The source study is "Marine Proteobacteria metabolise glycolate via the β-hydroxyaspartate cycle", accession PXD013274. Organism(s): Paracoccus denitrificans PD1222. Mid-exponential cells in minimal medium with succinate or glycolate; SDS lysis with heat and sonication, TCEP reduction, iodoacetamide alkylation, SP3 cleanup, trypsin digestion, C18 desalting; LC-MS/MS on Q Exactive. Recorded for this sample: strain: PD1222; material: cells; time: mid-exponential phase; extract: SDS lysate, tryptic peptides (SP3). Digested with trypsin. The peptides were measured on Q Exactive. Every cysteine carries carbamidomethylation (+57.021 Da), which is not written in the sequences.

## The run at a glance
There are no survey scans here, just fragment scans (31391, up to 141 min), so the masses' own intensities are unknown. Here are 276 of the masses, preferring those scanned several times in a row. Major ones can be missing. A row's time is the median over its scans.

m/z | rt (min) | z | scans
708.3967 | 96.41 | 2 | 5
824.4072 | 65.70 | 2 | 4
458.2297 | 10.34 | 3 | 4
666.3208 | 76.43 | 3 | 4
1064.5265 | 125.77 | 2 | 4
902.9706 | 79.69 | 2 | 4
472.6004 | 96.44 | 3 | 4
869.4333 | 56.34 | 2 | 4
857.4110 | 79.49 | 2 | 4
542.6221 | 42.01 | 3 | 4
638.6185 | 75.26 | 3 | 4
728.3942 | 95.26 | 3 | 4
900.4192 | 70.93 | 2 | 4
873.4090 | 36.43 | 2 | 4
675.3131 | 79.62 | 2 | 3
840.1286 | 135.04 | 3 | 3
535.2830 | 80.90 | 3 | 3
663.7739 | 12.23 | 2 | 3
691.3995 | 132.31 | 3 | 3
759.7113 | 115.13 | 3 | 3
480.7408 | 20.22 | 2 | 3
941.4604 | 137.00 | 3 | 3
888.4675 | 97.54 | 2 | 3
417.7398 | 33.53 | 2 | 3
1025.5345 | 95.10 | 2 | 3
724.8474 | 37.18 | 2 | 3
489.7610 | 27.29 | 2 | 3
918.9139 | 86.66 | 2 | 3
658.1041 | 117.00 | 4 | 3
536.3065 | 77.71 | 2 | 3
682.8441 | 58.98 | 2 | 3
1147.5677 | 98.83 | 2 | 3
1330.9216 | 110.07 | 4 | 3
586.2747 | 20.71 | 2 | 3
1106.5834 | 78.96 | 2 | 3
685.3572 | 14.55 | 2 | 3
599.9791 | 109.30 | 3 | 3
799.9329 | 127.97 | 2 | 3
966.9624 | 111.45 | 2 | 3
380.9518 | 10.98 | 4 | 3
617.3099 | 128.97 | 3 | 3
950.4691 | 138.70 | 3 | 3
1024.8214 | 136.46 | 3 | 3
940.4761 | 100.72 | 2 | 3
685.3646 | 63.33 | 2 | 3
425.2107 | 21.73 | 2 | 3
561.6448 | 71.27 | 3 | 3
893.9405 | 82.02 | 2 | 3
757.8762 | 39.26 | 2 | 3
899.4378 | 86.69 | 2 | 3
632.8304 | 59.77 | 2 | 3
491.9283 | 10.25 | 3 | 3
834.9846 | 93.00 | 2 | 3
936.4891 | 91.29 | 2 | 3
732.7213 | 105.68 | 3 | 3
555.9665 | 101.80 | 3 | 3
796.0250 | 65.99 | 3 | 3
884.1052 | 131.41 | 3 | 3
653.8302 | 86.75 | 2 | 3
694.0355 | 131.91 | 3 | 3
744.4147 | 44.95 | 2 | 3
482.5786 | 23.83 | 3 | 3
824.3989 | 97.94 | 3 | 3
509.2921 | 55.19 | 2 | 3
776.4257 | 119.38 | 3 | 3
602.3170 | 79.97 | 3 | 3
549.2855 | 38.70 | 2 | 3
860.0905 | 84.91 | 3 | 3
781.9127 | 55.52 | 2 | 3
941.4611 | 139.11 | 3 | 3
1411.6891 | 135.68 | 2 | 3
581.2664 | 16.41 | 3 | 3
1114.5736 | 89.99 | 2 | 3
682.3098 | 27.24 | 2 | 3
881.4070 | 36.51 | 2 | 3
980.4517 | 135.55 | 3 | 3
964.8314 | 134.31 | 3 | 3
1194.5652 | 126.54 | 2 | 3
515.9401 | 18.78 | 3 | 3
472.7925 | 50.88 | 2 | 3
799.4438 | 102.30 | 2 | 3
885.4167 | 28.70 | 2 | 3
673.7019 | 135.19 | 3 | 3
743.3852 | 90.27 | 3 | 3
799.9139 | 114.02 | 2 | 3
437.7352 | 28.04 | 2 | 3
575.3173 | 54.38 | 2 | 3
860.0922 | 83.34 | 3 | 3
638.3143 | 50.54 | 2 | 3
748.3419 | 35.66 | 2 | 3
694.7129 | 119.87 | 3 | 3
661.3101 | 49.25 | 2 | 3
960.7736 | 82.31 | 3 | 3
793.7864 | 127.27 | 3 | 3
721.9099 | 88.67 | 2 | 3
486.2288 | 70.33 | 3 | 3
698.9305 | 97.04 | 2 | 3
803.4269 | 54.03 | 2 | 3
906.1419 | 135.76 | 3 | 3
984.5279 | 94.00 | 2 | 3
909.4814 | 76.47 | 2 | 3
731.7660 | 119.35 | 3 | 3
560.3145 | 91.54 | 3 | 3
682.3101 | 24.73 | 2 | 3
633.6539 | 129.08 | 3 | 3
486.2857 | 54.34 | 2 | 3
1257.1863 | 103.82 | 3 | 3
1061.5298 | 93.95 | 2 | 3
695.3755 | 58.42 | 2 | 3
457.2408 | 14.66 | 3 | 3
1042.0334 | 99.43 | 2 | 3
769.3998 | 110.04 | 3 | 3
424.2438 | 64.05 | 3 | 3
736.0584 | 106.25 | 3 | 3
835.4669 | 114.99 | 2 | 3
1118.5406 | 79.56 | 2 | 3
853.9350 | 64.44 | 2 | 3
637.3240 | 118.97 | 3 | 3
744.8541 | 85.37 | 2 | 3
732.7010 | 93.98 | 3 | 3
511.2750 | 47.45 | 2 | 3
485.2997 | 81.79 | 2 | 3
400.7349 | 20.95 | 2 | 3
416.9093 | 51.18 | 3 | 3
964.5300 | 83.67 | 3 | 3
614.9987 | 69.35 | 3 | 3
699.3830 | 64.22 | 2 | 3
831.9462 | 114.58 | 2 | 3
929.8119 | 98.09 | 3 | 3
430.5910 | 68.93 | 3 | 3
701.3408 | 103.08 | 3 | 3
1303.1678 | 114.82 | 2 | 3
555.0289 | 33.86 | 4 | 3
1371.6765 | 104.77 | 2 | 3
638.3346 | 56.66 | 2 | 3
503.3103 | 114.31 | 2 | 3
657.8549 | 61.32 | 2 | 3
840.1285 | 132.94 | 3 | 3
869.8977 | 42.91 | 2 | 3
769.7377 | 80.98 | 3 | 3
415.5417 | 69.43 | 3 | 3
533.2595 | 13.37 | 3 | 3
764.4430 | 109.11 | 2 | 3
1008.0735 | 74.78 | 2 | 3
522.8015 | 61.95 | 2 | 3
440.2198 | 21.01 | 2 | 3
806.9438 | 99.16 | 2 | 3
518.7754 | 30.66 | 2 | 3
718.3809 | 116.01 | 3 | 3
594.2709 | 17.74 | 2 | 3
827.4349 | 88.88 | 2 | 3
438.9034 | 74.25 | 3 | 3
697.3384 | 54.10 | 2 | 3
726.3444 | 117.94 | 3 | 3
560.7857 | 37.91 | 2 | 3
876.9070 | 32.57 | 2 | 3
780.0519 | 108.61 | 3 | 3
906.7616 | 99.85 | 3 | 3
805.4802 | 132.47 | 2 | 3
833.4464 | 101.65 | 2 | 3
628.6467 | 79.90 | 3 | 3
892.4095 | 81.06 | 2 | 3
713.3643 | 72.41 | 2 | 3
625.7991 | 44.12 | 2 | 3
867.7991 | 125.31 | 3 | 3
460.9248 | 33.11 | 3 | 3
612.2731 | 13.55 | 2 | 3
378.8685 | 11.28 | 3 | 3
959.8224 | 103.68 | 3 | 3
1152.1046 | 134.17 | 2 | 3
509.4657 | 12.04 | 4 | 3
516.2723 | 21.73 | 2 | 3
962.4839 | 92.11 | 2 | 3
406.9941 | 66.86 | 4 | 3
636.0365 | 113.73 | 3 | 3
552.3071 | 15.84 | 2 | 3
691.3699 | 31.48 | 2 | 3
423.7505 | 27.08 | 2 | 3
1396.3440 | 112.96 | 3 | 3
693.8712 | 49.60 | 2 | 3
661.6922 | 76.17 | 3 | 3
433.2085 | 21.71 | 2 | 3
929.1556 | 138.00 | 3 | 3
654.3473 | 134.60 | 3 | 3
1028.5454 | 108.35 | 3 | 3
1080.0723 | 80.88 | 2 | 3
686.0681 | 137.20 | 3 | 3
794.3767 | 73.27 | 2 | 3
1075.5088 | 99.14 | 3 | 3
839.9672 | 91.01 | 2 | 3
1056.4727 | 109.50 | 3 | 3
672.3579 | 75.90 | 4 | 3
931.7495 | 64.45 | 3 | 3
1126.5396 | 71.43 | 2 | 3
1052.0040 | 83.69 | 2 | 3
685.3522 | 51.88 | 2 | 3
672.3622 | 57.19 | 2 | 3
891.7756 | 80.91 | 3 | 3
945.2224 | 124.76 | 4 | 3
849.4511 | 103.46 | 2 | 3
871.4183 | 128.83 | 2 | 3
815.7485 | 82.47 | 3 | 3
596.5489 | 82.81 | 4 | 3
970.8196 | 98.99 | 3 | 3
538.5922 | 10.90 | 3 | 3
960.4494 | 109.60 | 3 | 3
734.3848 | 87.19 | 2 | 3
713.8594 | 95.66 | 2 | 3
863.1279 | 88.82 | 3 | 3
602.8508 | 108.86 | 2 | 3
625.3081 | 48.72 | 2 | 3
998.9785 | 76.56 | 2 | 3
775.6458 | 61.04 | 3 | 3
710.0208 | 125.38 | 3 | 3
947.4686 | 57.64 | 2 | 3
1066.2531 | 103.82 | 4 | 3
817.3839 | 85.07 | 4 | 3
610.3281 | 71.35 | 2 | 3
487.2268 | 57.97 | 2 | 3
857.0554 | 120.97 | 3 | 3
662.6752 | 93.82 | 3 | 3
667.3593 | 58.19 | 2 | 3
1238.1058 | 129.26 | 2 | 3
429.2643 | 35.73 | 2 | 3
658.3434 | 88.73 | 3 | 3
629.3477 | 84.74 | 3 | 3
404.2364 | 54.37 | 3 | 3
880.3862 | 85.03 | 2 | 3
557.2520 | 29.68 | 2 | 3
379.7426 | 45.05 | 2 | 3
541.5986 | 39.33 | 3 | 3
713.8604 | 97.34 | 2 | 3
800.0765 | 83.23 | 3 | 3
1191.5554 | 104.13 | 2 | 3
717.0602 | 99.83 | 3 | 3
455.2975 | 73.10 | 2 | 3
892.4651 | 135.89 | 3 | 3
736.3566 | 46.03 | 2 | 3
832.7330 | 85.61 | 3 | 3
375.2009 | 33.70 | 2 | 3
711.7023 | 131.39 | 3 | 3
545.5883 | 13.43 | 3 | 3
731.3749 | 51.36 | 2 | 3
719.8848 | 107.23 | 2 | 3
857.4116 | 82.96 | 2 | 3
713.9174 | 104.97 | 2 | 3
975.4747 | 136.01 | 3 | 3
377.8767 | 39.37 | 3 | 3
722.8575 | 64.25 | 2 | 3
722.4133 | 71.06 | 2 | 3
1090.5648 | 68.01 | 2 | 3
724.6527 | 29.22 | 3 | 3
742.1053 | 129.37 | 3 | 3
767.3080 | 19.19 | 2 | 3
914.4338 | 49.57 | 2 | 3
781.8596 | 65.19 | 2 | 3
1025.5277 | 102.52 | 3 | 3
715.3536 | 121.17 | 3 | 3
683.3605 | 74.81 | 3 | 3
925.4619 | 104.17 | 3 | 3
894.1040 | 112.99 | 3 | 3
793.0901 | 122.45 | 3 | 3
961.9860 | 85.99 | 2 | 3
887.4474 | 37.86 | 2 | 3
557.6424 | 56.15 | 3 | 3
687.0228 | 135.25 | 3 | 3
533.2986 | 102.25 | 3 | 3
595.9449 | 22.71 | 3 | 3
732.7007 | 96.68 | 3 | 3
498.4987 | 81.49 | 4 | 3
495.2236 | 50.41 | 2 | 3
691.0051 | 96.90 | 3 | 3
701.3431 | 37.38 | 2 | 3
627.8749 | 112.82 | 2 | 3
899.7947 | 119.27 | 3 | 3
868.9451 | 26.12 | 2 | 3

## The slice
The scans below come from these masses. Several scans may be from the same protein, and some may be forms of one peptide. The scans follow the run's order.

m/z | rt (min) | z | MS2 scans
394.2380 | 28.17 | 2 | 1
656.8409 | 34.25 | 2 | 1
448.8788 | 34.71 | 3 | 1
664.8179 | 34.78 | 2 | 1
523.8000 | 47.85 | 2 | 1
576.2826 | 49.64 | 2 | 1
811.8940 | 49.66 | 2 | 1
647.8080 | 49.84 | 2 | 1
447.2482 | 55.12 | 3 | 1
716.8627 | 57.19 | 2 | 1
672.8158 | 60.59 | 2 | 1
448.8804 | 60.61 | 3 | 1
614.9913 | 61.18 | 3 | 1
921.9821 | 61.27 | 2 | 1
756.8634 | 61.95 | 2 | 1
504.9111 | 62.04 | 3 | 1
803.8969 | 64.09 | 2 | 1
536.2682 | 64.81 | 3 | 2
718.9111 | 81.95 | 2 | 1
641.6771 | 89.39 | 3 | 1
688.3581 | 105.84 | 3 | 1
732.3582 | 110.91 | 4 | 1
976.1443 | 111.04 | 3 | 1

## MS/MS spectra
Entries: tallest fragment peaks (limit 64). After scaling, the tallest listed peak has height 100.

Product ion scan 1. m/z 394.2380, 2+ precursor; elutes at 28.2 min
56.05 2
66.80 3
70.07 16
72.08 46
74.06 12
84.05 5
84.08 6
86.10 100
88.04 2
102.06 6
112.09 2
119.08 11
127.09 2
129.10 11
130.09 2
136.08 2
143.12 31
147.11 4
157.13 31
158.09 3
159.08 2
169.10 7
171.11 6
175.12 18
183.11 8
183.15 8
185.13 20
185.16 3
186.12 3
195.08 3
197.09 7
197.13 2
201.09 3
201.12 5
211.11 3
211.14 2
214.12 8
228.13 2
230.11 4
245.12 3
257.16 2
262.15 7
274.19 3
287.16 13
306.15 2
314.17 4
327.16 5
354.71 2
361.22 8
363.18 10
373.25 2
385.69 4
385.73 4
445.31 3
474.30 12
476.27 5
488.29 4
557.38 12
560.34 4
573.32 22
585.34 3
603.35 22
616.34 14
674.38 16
Suggested sequence: LAELVSR 99%
Fragment annotation:
imm L/I	86.10
imm V	72.08
a2	157.13
y5	603.35
b2	185.13
y1	175.12
y6	674.38
y4	474.30
y3	361.22
y2	262.15
imm E	102.06
imm E-H2O	84.05
precursor-NH3²⁺	385.73
b3	314.17
y5-H2O	585.34
internal-AE	201.09
y1-NH3	158.09
y2-NH3	245.12
imm R-NH3	112.09

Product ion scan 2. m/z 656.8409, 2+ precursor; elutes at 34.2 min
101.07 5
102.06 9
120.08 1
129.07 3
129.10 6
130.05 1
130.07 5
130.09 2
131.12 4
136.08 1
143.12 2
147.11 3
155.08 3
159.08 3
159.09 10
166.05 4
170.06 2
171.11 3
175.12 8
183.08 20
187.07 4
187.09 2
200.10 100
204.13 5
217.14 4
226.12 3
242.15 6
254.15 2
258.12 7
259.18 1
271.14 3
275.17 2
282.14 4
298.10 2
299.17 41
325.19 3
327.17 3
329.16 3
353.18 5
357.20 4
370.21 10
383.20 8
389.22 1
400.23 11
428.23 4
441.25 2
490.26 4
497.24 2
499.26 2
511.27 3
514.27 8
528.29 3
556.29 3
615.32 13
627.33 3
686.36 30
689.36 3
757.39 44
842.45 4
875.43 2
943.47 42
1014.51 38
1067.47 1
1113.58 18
Suggested sequence: AQVAWAATNPQR 99%
Fragment annotation:
b2	200.10
y7	757.39
y8	943.47
b3	299.17
y9	1014.51
y6	686.36
b2-NH3	183.08
y10	1113.58
y5	615.32
y3	400.23
b4	370.21
imm W	159.09
y1	175.12
y3-NH3	383.20
y4	514.27
internal-AW	258.12
imm Q	101.07
b4-NH3	353.18
internal-VAW	357.20
b3-NH3	282.14
internal-AWA	329.16
internal-PQ	226.12
b5	556.29
internal-VA	171.11
b6	627.33
internal-VA-CO	143.12
y4-NH3	497.24

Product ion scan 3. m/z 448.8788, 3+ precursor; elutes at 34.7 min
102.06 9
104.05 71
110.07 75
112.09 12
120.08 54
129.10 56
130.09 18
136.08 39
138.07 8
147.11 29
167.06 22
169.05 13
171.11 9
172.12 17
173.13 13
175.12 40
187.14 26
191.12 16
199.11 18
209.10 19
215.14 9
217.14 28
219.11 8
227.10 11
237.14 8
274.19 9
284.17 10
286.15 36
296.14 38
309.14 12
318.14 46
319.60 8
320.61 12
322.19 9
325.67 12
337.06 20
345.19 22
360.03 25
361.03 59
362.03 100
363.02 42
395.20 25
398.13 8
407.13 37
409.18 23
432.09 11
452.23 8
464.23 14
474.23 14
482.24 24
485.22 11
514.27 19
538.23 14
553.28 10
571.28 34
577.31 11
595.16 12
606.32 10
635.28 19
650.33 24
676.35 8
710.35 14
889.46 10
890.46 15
Suggested sequence: SAHVSIDPESM[Oxidation]R 99%
Fragment annotation:
imm H	110.07
imm M	104.05
y5²⁺	318.14
y1	175.12
b3	296.14
y5-CH4SO	571.28
b4	395.20
b5	482.24
y3	409.18
y3-CH4SO	345.19
y5	635.28
y4	538.23
b5-H2O	464.23
y4-CH4SO	474.23
imm R-NH3	112.09
y5-H2O²⁺	309.14
b6-H2O	577.31
imm E	102.06

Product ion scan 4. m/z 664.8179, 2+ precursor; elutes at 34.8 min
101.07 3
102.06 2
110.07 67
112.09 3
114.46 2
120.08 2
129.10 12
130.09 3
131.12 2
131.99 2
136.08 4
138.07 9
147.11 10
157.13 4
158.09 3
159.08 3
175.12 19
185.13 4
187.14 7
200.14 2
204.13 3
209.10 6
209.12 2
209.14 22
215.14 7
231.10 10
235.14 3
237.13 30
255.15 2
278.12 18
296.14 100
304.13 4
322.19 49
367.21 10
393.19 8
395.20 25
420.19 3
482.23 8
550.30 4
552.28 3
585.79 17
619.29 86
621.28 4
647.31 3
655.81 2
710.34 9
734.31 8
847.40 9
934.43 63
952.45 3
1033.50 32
Compared with scan 3, this peptide measures about 15.99 Da lighter. Recurring here: scan 3's b3, b4, b5 and y1. Moved by the same mass: that scan's y3 to 393.19, y5 to 619.29.
Suggested sequence: SAHVSIDPESMR 99%
Fragment annotation:
b3	296.14
y5	619.29
imm H	110.07
y8	934.43
y9	1033.50
internal-HV	237.13
b4	395.20
internal-HV-CO	209.14
y1	175.12
b3-H2O	278.12
y10²⁺	585.79
a4	367.21
y7	847.40
y3	393.19
y6	734.31
b5	482.23
internal-AH	209.10
imm R-NH3	112.09
b2	159.08
y1-NH3	158.09
imm E	102.06
precursor-H2O²⁺	655.81

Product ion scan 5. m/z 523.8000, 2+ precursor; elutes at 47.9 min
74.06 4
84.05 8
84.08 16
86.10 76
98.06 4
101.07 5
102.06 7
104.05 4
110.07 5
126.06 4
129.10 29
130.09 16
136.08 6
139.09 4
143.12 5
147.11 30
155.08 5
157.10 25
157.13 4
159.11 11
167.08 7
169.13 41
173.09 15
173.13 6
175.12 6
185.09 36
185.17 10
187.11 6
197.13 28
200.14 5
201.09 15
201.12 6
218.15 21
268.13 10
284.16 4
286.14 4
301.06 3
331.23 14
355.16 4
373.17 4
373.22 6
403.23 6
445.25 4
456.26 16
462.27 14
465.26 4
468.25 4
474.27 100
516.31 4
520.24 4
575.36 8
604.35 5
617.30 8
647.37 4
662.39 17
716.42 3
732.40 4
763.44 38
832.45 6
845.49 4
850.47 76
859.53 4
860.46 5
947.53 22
Suggested sequence: VPSTSIMLAK 99%
Fragment annotation:
y9²⁺	474.27
imm L/I	86.10
y8	850.47
a2	169.13
y7	763.44
internal-PS	185.09
y1	147.11
y1-H2O	129.10
b2	197.13
internal-PS-CO	157.10
y9	947.53
y2	218.15
y6	662.39
imm K-NH3	84.08
y1-NH3	130.09
y4	462.27
y3	331.23
internal-PST-H2O	268.13
y5	575.36
internal-PSTSIM	617.30
internal-PS-H2O	167.08
y2-NH3	201.12
y7-H2O²⁺	373.22
y2-H2O	200.14
b3	284.16
internal-PST	286.14
imm M	104.05
y4-NH3	445.25
internal-PSTS	373.17
imm T	74.06
y9-H2O²⁺	465.26

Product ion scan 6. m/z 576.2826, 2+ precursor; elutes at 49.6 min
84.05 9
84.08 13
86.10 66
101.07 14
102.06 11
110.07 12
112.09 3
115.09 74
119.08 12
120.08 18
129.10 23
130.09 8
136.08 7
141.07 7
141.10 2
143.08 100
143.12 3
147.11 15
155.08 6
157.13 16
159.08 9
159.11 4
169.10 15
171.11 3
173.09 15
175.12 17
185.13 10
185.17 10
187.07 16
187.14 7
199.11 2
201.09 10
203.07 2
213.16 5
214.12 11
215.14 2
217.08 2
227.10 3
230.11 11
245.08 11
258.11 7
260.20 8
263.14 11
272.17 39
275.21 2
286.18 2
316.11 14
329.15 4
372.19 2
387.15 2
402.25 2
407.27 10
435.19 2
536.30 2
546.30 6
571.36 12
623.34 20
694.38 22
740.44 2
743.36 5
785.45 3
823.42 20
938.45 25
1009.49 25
Suggested sequence: AAADEASEFLK 99%
Fragment annotation:
b2	143.08
a2	115.09
imm L/I	86.10
y8	938.45
y9	1009.49
y1-H2O	129.10
y6	694.38
y7	823.42
y5	623.34
imm F	120.08
internal-AD	187.07
y1	147.11
internal-EA-CO	173.09
internal-ADE	316.11
imm K-NH3	84.08
internal-DE	245.08
imm E	102.06
b3	214.12
internal-EA	201.09
y3	407.27
imm E-H2O	84.05
internal-AS	159.08
y2	260.20
y1-NH3	130.09
internal-AS-H2O	141.07
internal-AAD	258.11
b4	329.15
internal-AADE	387.15
internal-SE	217.08
internal-ASEF	435.19

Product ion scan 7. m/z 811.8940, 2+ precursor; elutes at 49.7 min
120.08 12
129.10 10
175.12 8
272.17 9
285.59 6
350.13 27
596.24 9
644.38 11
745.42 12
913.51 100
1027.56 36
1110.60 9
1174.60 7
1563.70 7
Suggested sequence: FSDVM[Oxidation]NPATGEVIAR 99%
Fragment annotation:
y9	913.51
y10	1027.56
b3	350.13
imm F	120.08
y7	745.42
y6	644.38
b5	596.24
y11-CH4SO	1110.60
y1	175.12
y11	1174.60

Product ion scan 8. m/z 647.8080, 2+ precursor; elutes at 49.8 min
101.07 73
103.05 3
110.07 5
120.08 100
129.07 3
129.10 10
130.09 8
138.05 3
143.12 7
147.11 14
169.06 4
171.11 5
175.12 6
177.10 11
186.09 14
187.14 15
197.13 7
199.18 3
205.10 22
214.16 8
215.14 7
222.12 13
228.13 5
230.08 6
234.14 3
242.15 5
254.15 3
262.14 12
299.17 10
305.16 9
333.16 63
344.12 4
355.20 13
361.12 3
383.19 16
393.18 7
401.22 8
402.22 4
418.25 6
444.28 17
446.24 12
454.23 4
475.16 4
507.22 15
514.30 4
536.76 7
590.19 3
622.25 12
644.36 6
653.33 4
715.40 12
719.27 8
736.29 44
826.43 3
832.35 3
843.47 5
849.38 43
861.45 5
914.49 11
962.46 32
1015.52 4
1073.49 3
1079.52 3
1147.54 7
Suggested sequence: FGQLINDNMDK 99%
Fragment annotation:
imm F	120.08
imm Q	101.07
b3	333.16
y6	736.29
y7	849.38
y8	962.46
b2	205.10
y4	507.22
y1	147.11
internal-GQ	186.09
y5	622.25
y2	262.14
b4	446.24
a2	177.10
y1-H2O	129.10
internal-GQL	299.17
a3	305.16
y1-NH3	130.09
internal-QL-CO	214.16
y6-NH3	719.27
y3	393.18
y10	1147.54
y9-H2O²⁺	536.76
internal-ND	230.08
a4	418.25
internal-IN	228.13
internal-QL	242.15
internal-NDN	344.12
internal-NDNM	475.16
y9-NH3	1073.49
y7-NH3	832.35
internal-DNM	361.12

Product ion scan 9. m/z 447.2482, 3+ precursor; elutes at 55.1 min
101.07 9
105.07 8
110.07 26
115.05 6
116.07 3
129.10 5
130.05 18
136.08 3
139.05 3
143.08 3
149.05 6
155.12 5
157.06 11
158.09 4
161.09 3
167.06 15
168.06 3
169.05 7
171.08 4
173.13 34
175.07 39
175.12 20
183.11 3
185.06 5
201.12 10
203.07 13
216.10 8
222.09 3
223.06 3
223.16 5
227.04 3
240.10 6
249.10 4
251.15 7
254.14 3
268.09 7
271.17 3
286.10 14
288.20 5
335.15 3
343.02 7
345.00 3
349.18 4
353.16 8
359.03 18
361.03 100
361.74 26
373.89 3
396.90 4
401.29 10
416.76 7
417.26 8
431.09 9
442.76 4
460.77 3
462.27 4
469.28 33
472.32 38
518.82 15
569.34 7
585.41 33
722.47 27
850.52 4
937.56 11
Suggested sequence: DSTVSQHLALLR 99%
Fragment annotation:
a2	175.07
y4	472.32
internal-TV-CO	173.13
y5	585.41
y8²⁺	469.28
y6	722.47
y6²⁺	361.74
imm H	110.07
y1	175.12
y9²⁺	518.82
b3-H2O	286.10
b2	203.07
y8	937.56
y3	401.29
internal-TV	201.12
imm Q	101.07
internal-SQ	216.10
internal-SQH	353.16
y7-NH3²⁺	417.26
internal-HL	251.15
y10²⁺	569.34
b2-H2O	185.06
y2	288.20
internal-HL-CO	223.16
y7	850.52
y1-NH3	158.09
internal-SQH-H2O	335.15
y2-NH3	271.17
internal-TV-H2O	183.11
y8-NH3²⁺	460.77

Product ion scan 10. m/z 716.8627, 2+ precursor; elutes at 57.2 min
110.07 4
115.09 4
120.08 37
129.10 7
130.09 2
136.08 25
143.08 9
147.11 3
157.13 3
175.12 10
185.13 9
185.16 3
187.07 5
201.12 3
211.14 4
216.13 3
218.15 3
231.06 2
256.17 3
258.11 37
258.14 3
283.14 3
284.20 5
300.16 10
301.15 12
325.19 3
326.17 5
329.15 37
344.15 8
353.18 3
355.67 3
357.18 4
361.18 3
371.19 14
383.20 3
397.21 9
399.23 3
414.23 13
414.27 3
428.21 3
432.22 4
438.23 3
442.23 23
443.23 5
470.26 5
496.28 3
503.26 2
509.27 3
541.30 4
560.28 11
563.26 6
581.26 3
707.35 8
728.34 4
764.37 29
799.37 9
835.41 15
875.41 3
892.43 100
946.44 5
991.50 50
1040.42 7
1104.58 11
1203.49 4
Suggested sequence: AADALVGAGFGAAGER 99%
Fragment annotation:
y10	892.43
y11	991.50
b3	258.11
b4	329.15
imm F	120.08
y8	764.37
b5	442.23
y9	835.41
internal-ADAL	371.19
a4	301.15
y6	560.28
y12	1104.58
y1	175.12
internal-DAL	300.16
b2	143.08
internal-AL	185.13
y7	707.35
internal-ALV	284.20
internal-AD	187.07
a2	115.09
y4	432.22
b6	541.30
y3	361.18
internal-DALV	399.23
internal-AL-CO	157.13
y10-NH3	875.41
y5	503.26
Another precursor seems to contribute: HGTSPTFAFYGDDDEAYQK, charge 3, m/z 716.98; its peaks: y1 147.11, y3 438.23, y4 509.27, b7 728.34, b8 799.37, b9 946.44, y9 1040.42

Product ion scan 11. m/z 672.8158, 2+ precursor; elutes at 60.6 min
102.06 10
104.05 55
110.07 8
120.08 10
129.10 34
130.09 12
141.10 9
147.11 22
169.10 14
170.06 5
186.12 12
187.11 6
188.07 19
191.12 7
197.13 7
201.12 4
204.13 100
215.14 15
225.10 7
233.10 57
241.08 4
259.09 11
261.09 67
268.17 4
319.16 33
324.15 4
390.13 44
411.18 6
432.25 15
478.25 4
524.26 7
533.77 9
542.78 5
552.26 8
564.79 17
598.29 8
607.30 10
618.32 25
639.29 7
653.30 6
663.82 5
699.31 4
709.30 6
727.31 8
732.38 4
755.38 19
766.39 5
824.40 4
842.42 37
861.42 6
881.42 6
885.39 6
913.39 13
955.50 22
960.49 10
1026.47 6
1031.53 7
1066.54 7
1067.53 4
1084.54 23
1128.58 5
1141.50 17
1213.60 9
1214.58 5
Suggested sequence: MEELSHWIDGK 99%
Fragment annotation:
y2	204.13
b2	261.09
a2	233.10
imm M	104.05
b3	390.13
y7	842.42
y1-H2O	129.10
y3	319.16
y5	618.32
y9	1084.54
y1	147.11
y8	955.50
y6	755.38
b9	1141.50
y4	432.25
b7	913.39
y2-H2O	186.12
y1-NH3	130.09
internal-EE	259.09
imm E	102.06
y10²⁺	607.30
y10	1213.60
y9-H2O²⁺	533.77
y10-H2O²⁺	598.29
imm H	110.07
b6	727.31
internal-HWID	552.26
y9-H2O	1066.54
internal-LSHW	524.26
internal-SH	225.10
internal-SHW	411.18
b8	1026.47
y2-NH3	187.11
a7	885.39
b6-H2O	709.30
y9²⁺	542.78
precursor-H2O²⁺	663.82
y7-H2O	824.40
internal-HW	324.15
a6	699.31
internal-LS	201.12
y9-NH3	1067.53
y8²⁺	478.25
internal-EE-H2O	241.08

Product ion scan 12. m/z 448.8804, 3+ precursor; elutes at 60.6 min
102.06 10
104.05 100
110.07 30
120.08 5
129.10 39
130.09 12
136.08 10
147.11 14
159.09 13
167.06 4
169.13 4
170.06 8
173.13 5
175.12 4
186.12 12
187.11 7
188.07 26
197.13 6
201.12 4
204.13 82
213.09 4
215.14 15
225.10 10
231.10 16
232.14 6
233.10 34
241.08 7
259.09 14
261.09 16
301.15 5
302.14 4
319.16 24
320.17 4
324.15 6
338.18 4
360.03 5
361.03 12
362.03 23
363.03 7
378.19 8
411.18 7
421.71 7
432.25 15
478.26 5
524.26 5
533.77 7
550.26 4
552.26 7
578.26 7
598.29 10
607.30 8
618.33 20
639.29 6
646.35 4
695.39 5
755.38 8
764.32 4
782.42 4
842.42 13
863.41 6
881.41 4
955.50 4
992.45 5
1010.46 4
Same neutral mass as scan 11, in a different charge state and at about the same time. Shared peaks include scan 11's y3, y4, y5, y6, y7, y8, y8²⁺ and y10²⁺.
Suggested sequence: MEELSHWIDGK 99%
Fragment annotation:
imm M	104.05
y2	204.13
y1-H2O	129.10
a2	233.10
imm H	110.07
y3	319.16
y5	618.33
b2	261.09
internal-EE-CO	231.10
y4	432.25
y1	147.11
internal-EE	259.09
y7	842.42
imm W	159.09
y2-H2O	186.12
y1-NH3	130.09
internal-SH	225.10
y10-H2O²⁺	598.29
imm E	102.06
y6	755.38
y6²⁺	378.19
y10²⁺	607.30
internal-SHW	411.18
internal-EE-H2O	241.08
internal-HWID	552.26
y9-H2O²⁺	533.77
y2-NH3	187.11
y7²⁺	421.71
internal-HW	324.15
y8²⁺	478.26
y3-H2O	301.15
internal-LS-CO	173.13
internal-LSHW	524.26
y8	955.50
internal-LSH-H2O	320.17
internal-LSH	338.18
y3-NH3	302.14
internal-LS	201.12

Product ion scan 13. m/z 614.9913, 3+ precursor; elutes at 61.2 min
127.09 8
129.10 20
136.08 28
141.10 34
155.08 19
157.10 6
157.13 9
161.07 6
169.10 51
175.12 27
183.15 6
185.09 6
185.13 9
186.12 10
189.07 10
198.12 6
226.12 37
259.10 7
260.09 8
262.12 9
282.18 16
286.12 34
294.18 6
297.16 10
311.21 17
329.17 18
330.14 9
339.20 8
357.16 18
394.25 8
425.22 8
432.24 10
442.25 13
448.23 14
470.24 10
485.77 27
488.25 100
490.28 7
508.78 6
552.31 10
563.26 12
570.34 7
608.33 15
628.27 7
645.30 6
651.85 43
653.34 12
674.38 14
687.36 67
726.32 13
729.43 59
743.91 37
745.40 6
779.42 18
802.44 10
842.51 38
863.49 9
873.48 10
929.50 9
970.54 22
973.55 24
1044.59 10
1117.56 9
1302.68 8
Suggested sequence: MGPALASGNAMILKPSER 99%
Fragment annotation:
y4	488.25
y13²⁺	687.36
y6	729.43
internal-PA	169.10
y12²⁺	651.85
y7	842.51
internal-GPA	226.12
y14²⁺	743.91
b3	286.12
internal-PA-CO	141.10
y1	175.12
y8	973.55
internal-GP	155.08
b4	357.16
a4	329.17
y15²⁺	779.42
internal-PAL	282.18
y11²⁺	608.33
a5	442.25
b5	470.24
y9	1044.59
y16³⁺	552.31
b2	189.07
internal-AL-CO	157.13
internal-AL	185.13
internal-GP-CO	127.09
y12	1302.68
internal-GPAL	339.20
internal-SGN	259.10
a2	161.07
internal-PS	185.09
internal-PS-CO	157.10

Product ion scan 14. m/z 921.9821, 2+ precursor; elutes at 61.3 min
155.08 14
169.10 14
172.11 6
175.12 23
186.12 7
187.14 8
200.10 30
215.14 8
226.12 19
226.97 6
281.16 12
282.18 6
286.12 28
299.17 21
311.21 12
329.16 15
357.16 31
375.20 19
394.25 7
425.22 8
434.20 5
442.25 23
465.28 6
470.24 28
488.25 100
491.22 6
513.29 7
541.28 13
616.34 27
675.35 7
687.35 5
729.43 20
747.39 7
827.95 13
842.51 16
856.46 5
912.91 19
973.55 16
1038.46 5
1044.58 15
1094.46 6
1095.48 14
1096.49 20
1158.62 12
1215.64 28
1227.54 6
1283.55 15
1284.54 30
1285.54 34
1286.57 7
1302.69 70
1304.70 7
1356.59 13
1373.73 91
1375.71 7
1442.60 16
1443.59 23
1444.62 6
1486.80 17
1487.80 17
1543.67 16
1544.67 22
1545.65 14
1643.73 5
The same neutral mass as scan 13, at another charge and at about the same time. The peaks in common include scan 13's y1, y4, y6, y7, y8, y9, y12 and y13²⁺.
Suggested sequence: MGPALASGNAMILKPSER 99%
Fragment annotation:
y4	488.25
y13	1373.73
y12	1302.69
b4	357.16
y11	1215.64
b5	470.24
b3	286.12
y5	616.34
y1	175.12
a5	442.25
y6	729.43
internal-GPA	226.12
y14+i	1487.80
y14	1486.80
y7	842.51
y8	973.55
a4	329.16
y9	1044.58
internal-GP	155.08
internal-PA	169.10
b6	541.28
y16²⁺	827.95
y10	1158.62
a6	513.29
internal-PAL	282.18
y13²⁺	687.35
y17²⁺	856.46

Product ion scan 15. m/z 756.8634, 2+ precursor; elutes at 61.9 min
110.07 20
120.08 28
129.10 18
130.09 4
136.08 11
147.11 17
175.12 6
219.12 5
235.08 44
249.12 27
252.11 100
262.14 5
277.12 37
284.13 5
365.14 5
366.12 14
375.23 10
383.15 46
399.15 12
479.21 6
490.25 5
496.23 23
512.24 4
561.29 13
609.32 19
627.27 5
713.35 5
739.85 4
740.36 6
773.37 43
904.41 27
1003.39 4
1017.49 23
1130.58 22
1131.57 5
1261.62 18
Suggested sequence: NHMLIMPDADLDK 99%
Fragment annotation:
b2	252.11
b3	383.15
b2-NH3	235.08
y7	773.37
y8	904.41
b4	496.23
y9	1017.49
y10	1130.58
imm H	110.07
b5	609.32
y1-H2O	129.10
y11	1261.62
y1	147.11
b3-NH3	366.12
y5	561.29
internal-PDAD	399.15
y3	375.23
b6	740.36
b4-NH3	479.21
y2	262.14
y4	490.25
b3-H2O	365.14
internal-PDADLD	627.27
internal-PDA	284.13
y1-NH3	130.09
b9²⁺	512.24

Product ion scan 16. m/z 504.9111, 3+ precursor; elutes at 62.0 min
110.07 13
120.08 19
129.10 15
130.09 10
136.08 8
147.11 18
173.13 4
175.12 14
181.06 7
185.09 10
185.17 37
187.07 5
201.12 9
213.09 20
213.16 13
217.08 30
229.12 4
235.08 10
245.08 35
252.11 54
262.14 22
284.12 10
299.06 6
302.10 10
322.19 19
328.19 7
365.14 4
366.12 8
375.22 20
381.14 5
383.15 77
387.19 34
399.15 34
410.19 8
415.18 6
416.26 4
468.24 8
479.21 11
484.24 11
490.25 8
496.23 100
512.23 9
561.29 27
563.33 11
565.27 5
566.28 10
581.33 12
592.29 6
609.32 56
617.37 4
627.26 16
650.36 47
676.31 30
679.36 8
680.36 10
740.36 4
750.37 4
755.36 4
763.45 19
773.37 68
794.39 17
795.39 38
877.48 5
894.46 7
Same neutral mass as scan 15, at another charge and at about the same time. Shared peaks include scan 15's b5, b6, y1, y2, y3, y4, y5 and y7.
Suggested sequence: NHMLIMPDADLDK 99%
Fragment annotation:
b4	496.23
b3	383.15
y7	773.37
b5	609.32
b2	252.11
internal-PDAD	399.15
y7²⁺	387.19
y6	676.31
y5	561.29
y2	262.14
y3	375.22
internal-PD	213.09
y1	147.11
internal-PDADLD	627.26
y1-H2O	129.10
imm H	110.07
a5	581.33
b4-NH3	479.21
internal-DAD	302.10
y1-NH3	130.09
b2-NH3	235.08
internal-PD-CO	185.09
internal-PDA	284.12
internal-DL-CO	201.12
internal-PDADL	512.23
y4	490.25
a4	468.24
b3-NH3	366.12
b5-NH3	592.29
internal-DADL	415.18
internal-DA	187.07
b3-H2O	365.14
y7-H2O	755.36
internal-DL	229.12
b6	740.36

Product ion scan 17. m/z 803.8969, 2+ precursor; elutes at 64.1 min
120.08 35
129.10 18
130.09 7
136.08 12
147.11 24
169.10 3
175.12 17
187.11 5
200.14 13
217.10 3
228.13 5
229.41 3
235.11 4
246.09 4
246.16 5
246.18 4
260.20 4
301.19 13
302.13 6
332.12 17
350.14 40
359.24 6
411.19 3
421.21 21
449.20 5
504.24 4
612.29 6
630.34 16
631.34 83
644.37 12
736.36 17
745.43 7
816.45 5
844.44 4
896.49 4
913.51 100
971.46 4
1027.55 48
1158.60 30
Compared with scan 7, this peptide measures about 15.99 Da lighter. Recurring here: scan 7's b3, y1, y6, y7, y9 and y10. Moved by the same mass: that scan's y11 to 1158.60.
Suggested sequence: FSDVMNPATGEVIAR 99%
Fragment annotation:
y9	913.51
y10	1027.55
b3	350.14
imm F	120.08
y11	1158.60
a4	421.21
b3-H2O	332.12
y1	175.12
y6	644.37
y7	745.43
y3	359.24
internal-SDV	302.13
y8	816.45
b4	449.20
y2	246.16
y9-NH3	896.49
internal-MN	246.09
b2	235.11
b2-H2O	217.10
internal-PA	169.10

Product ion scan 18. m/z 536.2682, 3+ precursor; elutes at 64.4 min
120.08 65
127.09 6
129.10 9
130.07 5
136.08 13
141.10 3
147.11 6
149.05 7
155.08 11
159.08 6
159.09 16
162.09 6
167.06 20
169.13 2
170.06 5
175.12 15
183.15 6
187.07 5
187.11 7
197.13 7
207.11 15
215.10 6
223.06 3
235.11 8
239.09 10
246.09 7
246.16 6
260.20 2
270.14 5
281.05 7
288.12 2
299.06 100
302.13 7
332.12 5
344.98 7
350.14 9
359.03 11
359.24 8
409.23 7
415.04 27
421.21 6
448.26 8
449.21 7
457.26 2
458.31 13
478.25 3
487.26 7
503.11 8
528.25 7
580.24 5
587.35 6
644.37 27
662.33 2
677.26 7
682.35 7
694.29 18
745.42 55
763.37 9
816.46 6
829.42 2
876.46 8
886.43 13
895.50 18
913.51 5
The same neutral mass as scan 17, in a different charge state and at about the same time. Recurring here: scan 17's b4, y1, y2, y3, y6, y7, y8 and y9.
Suggested sequence: FSDVMNPATGEVIAR 99%
Fragment annotation:
imm F	120.08
y7	745.42
y6	644.37
b6	694.29
y9-H2O	895.50
a2	207.11
y1	175.12
y4	458.31
b3	350.14
y3	359.24
y9-H2O²⁺	448.26
b2	235.11
internal-SDV	302.13
b6-NH3	677.26
internal-MN	246.09
internal-DV-CO	187.11
b4	449.21
a4	421.21
internal-DV	215.10
y8	816.46
internal-TG	159.08
y5	587.35
y2	246.16
b3-H2O	332.12
internal-GE	187.07
b5	580.24
y9	913.51
internal-PAT	270.14
internal-TGE	288.12
y9²⁺	457.26
Another precursor seems to contribute: WGFCLPHR, charge 2, m/z 536.76; its peaks: y3 409.23, y5 682.35, y6 829.42, y7 886.43

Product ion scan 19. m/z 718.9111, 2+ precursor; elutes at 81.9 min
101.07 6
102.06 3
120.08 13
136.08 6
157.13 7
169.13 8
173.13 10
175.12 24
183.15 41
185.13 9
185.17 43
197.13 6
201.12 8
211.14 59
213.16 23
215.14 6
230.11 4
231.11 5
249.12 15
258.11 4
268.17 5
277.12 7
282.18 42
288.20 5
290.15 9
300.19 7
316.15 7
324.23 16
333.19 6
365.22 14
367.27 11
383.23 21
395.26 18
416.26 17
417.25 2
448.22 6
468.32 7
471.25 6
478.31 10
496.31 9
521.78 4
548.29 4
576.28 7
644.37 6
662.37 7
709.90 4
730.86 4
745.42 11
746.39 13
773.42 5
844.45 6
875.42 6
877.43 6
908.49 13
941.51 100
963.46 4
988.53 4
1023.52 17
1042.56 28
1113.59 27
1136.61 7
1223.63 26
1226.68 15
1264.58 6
Suggested sequence: LPLATPAELDAAVR 99%
Fragment annotation:
y9	941.51
b2	211.14
internal-PLA	282.18
a2	183.15
y10	1042.56
y11	1113.59
y1	175.12
internal-PLAT	383.23
b4	395.26
y4	416.26
b3	324.23
y12	1226.68
a4	367.27
b5-H2O	478.31
b5	496.31
internal-LA	185.13
internal-LA-CO	157.13
a5	468.32
y13²⁺	662.37
y9²⁺	471.25
y6	644.37
y8	844.45
y7	773.42
y10²⁺	521.78
precursor-H2O²⁺	709.90
y11-H2O²⁺	548.29
internal-DAA	258.11
imm E	102.06

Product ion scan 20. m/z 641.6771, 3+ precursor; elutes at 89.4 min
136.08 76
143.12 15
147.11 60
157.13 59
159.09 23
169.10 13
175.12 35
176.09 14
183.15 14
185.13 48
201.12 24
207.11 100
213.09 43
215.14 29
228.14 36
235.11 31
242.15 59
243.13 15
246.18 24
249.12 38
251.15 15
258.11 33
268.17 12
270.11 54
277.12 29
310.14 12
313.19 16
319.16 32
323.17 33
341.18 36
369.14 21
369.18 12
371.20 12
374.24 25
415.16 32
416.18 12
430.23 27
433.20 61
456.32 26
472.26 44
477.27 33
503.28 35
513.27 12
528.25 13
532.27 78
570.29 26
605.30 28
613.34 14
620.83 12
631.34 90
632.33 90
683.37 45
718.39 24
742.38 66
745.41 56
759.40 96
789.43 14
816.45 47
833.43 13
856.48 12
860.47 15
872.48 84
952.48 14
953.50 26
Suggested sequence: LAQEAGLPDGVLQVVNGDK 99%
Fragment annotation:
y7	759.40
y6	631.34
y8	872.48
y5	532.27
y7-NH3	742.38
y4	433.20
y1	147.11
a2	157.13
internal-AGL	242.15
internal-PDG	270.11
b2	185.13
b7	683.37
y9-H2O²⁺	477.27
internal-EAG	258.11
y3	319.16
b6	570.29
b3	313.19
y6-H2O	613.34
b10	952.48
y7-H2O²⁺	371.20
b5	513.27
y4-NH3	416.18
internal-PDGV	369.18
y12²⁺	620.83
internal-GLP	268.17

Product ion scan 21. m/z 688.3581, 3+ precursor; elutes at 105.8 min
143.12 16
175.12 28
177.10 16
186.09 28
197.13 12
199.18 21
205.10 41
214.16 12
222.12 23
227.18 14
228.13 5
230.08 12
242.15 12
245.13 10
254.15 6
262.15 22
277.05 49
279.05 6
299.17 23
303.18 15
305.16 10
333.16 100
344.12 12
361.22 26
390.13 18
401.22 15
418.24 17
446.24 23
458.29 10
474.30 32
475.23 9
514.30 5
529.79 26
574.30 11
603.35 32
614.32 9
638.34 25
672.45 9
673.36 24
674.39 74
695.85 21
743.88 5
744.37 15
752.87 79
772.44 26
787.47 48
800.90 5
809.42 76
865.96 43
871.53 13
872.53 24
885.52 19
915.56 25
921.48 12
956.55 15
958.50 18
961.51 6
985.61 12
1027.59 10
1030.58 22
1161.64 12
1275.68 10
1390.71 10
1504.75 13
Against scan 8, this peptide measures about 768.45 Da heavier. Recurring here: that scan's b2, b3 and b4. Shifted by that mass: scan 8's y1 to 915.56 (y8 here), y2 to 1030.58 (y9 here), y3 to 1161.64 (y10 here), y4 to 1275.68 (y11 here), y5 to 1390.71 (y12 here).
Suggested sequence: FGQLINDNMDKLAELVSR 99%
Fragment annotation:
b3	333.16
y13²⁺	752.87
y14²⁺	809.42
y6	674.39
y7	787.47
y15²⁺	865.96
b2	205.10
y5	603.35
y4	474.30
internal-GQ	186.09
y1	175.12
y3	361.22
y8	915.56
y11²⁺	638.34
b6	673.36
internal-GQL	299.17
b4	446.24
y9	1030.58
y2	262.15
internal-LI-CO	199.18
y12²⁺	695.85
y17²⁺	958.50
a4	418.24
a2	177.10
y13-NH3²⁺	744.37
internal-LI	227.18
y13	1504.75
internal-ND	230.08
y10	1161.64
internal-NDN	344.12
internal-QL-CO	214.16
internal-QL	242.15
y16-NH3²⁺	921.48
a3	305.16
y8²⁺	458.29
y2-NH3	245.13
y11	1275.68
y12	1390.71
internal-IN	228.13
y14-NH3²⁺	800.90

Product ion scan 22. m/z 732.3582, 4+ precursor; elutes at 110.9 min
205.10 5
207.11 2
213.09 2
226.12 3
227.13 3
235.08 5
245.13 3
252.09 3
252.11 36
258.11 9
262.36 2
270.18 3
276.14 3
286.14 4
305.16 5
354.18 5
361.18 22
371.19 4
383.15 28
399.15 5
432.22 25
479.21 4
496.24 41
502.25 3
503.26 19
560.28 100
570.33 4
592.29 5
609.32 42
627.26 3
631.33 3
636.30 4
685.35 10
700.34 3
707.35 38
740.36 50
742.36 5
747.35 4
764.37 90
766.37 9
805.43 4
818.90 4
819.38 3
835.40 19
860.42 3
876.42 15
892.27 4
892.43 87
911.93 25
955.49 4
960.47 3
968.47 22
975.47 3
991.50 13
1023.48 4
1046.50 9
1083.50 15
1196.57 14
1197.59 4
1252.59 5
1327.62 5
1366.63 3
Compared with scan 15, this peptide measures about 1413.69 Da heavier. The peaks in common include that scan's b2, b3, b4, b5 and b6.
Suggested sequence: NHMLIMPDADLDKAADALVGAGFGAAGER 99%
Fragment annotation:
y6	560.28
y8	764.37
y10	892.43
b6	740.36
b5	609.32
b4	496.24
y7	707.35
b2	252.11
b3	383.15
b17²⁺	911.93
y4	432.22
y3	361.18
b18²⁺	968.47
y9	835.40
y5	503.26
b16²⁺	876.42
y11	991.50
internal-AAD	258.11
b5-NH3	592.29
internal-PDAD	399.15
b5²⁺	305.16
y7²⁺	354.18
b2-NH3	235.08
internal-GF	205.10
internal-ADAL	371.19
b9	1023.48
b4-NH3	479.21
b15²⁺	818.90
y8-NH3	747.35
b12	1366.63
internal-AGF	276.14
internal-PDADLD	627.26
internal-ML	245.13
internal-LVG	270.18
internal-PD	213.09

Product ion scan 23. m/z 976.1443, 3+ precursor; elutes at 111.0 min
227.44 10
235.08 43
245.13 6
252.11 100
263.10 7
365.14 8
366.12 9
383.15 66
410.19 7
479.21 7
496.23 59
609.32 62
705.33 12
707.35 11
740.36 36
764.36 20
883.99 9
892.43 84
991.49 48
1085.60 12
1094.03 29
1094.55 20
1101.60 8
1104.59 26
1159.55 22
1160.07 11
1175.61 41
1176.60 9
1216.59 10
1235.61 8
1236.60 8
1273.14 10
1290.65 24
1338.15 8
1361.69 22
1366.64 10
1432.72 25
Same neutral mass as scan 22, at another charge and at about the same time. Shared peaks include scan 22's b3, b4, b5, b6, y7, y8, y10 and y11.
Suggested sequence: NHMLIMPDADLDKAADALVGAGFGAAGER 99%
Fragment annotation:
b2	252.11
y10	892.43
b3	383.15
b5	609.32
b4	496.23
y11	991.49
b2-NH3	235.08
y13	1175.61
b6	740.36
y23²⁺	1094.03
y12	1104.59
y16	1432.72
y14	1290.65
y24²⁺	1159.55
y15	1361.69
y8	764.36
y7	707.35
b3-NH3	366.12
y27²⁺	1338.15
b3-H2O	365.14
b4-NH3	479.21
internal-ML	245.13

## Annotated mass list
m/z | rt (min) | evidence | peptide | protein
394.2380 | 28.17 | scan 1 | LAELVSR | methylmalonate-semialdehyde dehydrogenase (CoA acylating) (A1BAJ9)
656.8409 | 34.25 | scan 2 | AQVAWAATNPQR | methylmalonate-semialdehyde dehydrogenase (CoA acylating) (A1BAJ9)
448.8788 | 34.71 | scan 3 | SAHVSIDPESM[Oxidation]R | Transcriptional regulator, ArsR family (A1BB68)
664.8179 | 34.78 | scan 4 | SAHVSIDPESMR | Transcriptional regulator, ArsR family (A1BB68)
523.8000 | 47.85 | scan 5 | VPSTSIMLAK | methylmalonate-semialdehyde dehydrogenase (CoA acylating) (A1BAJ9)
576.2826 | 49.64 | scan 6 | AAADEASEFLK | Transcriptional regulator, ArsR family (A1BB68)
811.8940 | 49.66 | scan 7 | FSDVM[Oxidation]NPATGEVIAR | methylmalonate-semialdehyde dehydrogenase (CoA acylating) (A1BAJ9)
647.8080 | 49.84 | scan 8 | FGQLINDNMDK | methylmalonate-semialdehyde dehydrogenase (CoA acylating) (A1BAJ9)
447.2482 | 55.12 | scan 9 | DSTVSQHLALLR | Transcriptional regulator, ArsR family (A1BB68)
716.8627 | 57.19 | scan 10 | AADALVGAGFGAAGER | methylmalonate-semialdehyde dehydrogenase (CoA acylating) (A1BAJ9)
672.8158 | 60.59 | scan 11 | MEELSHWIDGK | methylmalonate-semialdehyde dehydrogenase (CoA acylating) (A1BAJ9)
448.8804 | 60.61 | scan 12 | MEELSHWIDGK | methylmalonate-semialdehyde dehydrogenase (CoA acylating) (A1BAJ9)
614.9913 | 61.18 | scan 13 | MGPALASGNAMILKPSER | methylmalonate-semialdehyde dehydrogenase (CoA acylating) (A1BAJ9)
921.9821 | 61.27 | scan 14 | MGPALASGNAMILKPSER | methylmalonate-semialdehyde dehydrogenase (CoA acylating) (A1BAJ9)
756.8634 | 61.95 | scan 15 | NHMLIMPDADLDK | methylmalonate-semialdehyde dehydrogenase (CoA acylating) (A1BAJ9)
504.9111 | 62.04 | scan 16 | NHMLIMPDADLDK | methylmalonate-semialdehyde dehydrogenase (CoA acylating) (A1BAJ9)
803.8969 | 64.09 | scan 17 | FSDVMNPATGEVIAR | methylmalonate-semialdehyde dehydrogenase (CoA acylating) (A1BAJ9)
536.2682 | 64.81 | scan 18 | FSDVMNPATGEVIAR | methylmalonate-semialdehyde dehydrogenase (CoA acylating) (A1BAJ9)
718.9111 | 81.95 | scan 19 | LPLATPAELDAAVR | methylmalonate-semialdehyde dehydrogenase (CoA acylating) (A1BAJ9)
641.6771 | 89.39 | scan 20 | LAQEAGLPDGVLQVVNGDK | methylmalonate-semialdehyde dehydrogenase (CoA acylating) (A1BAJ9)
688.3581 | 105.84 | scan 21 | FGQLINDNMDKLAELVSR | methylmalonate-semialdehyde dehydrogenase (CoA acylating) (A1BAJ9)
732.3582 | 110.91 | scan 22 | NHMLIMPDADLDKAADALVGAGFGAAGER | methylmalonate-semialdehyde dehydrogenase (CoA acylating) (A1BAJ9)
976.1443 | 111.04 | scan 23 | NHMLIMPDADLDKAADALVGAGFGAAGER | methylmalonate-semialdehyde dehydrogenase (CoA acylating) (A1BAJ9)

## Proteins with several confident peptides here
- Scans 1, 2, 5, 7, 8, 10, 11, 12, 13, 14, 15, 16, 17, 18, 19, 20, 21, 22 and 23: 13 peptides of methylmalonate-semialdehyde dehydrogenase (CoA acylating) (Pden_4479, A1BAJ9). These scans cover residues 1-11, 20-48, 53-64, 72-89, 160-206 and 252-280 of its 499 residues.
- Scans 3, 4, 6 and 9: 3 peptides of Transcriptional regulator, ArsR family (Pden_4701, A1BB68). These scans cover residues 2-24 and 56-67 of its 106 residues.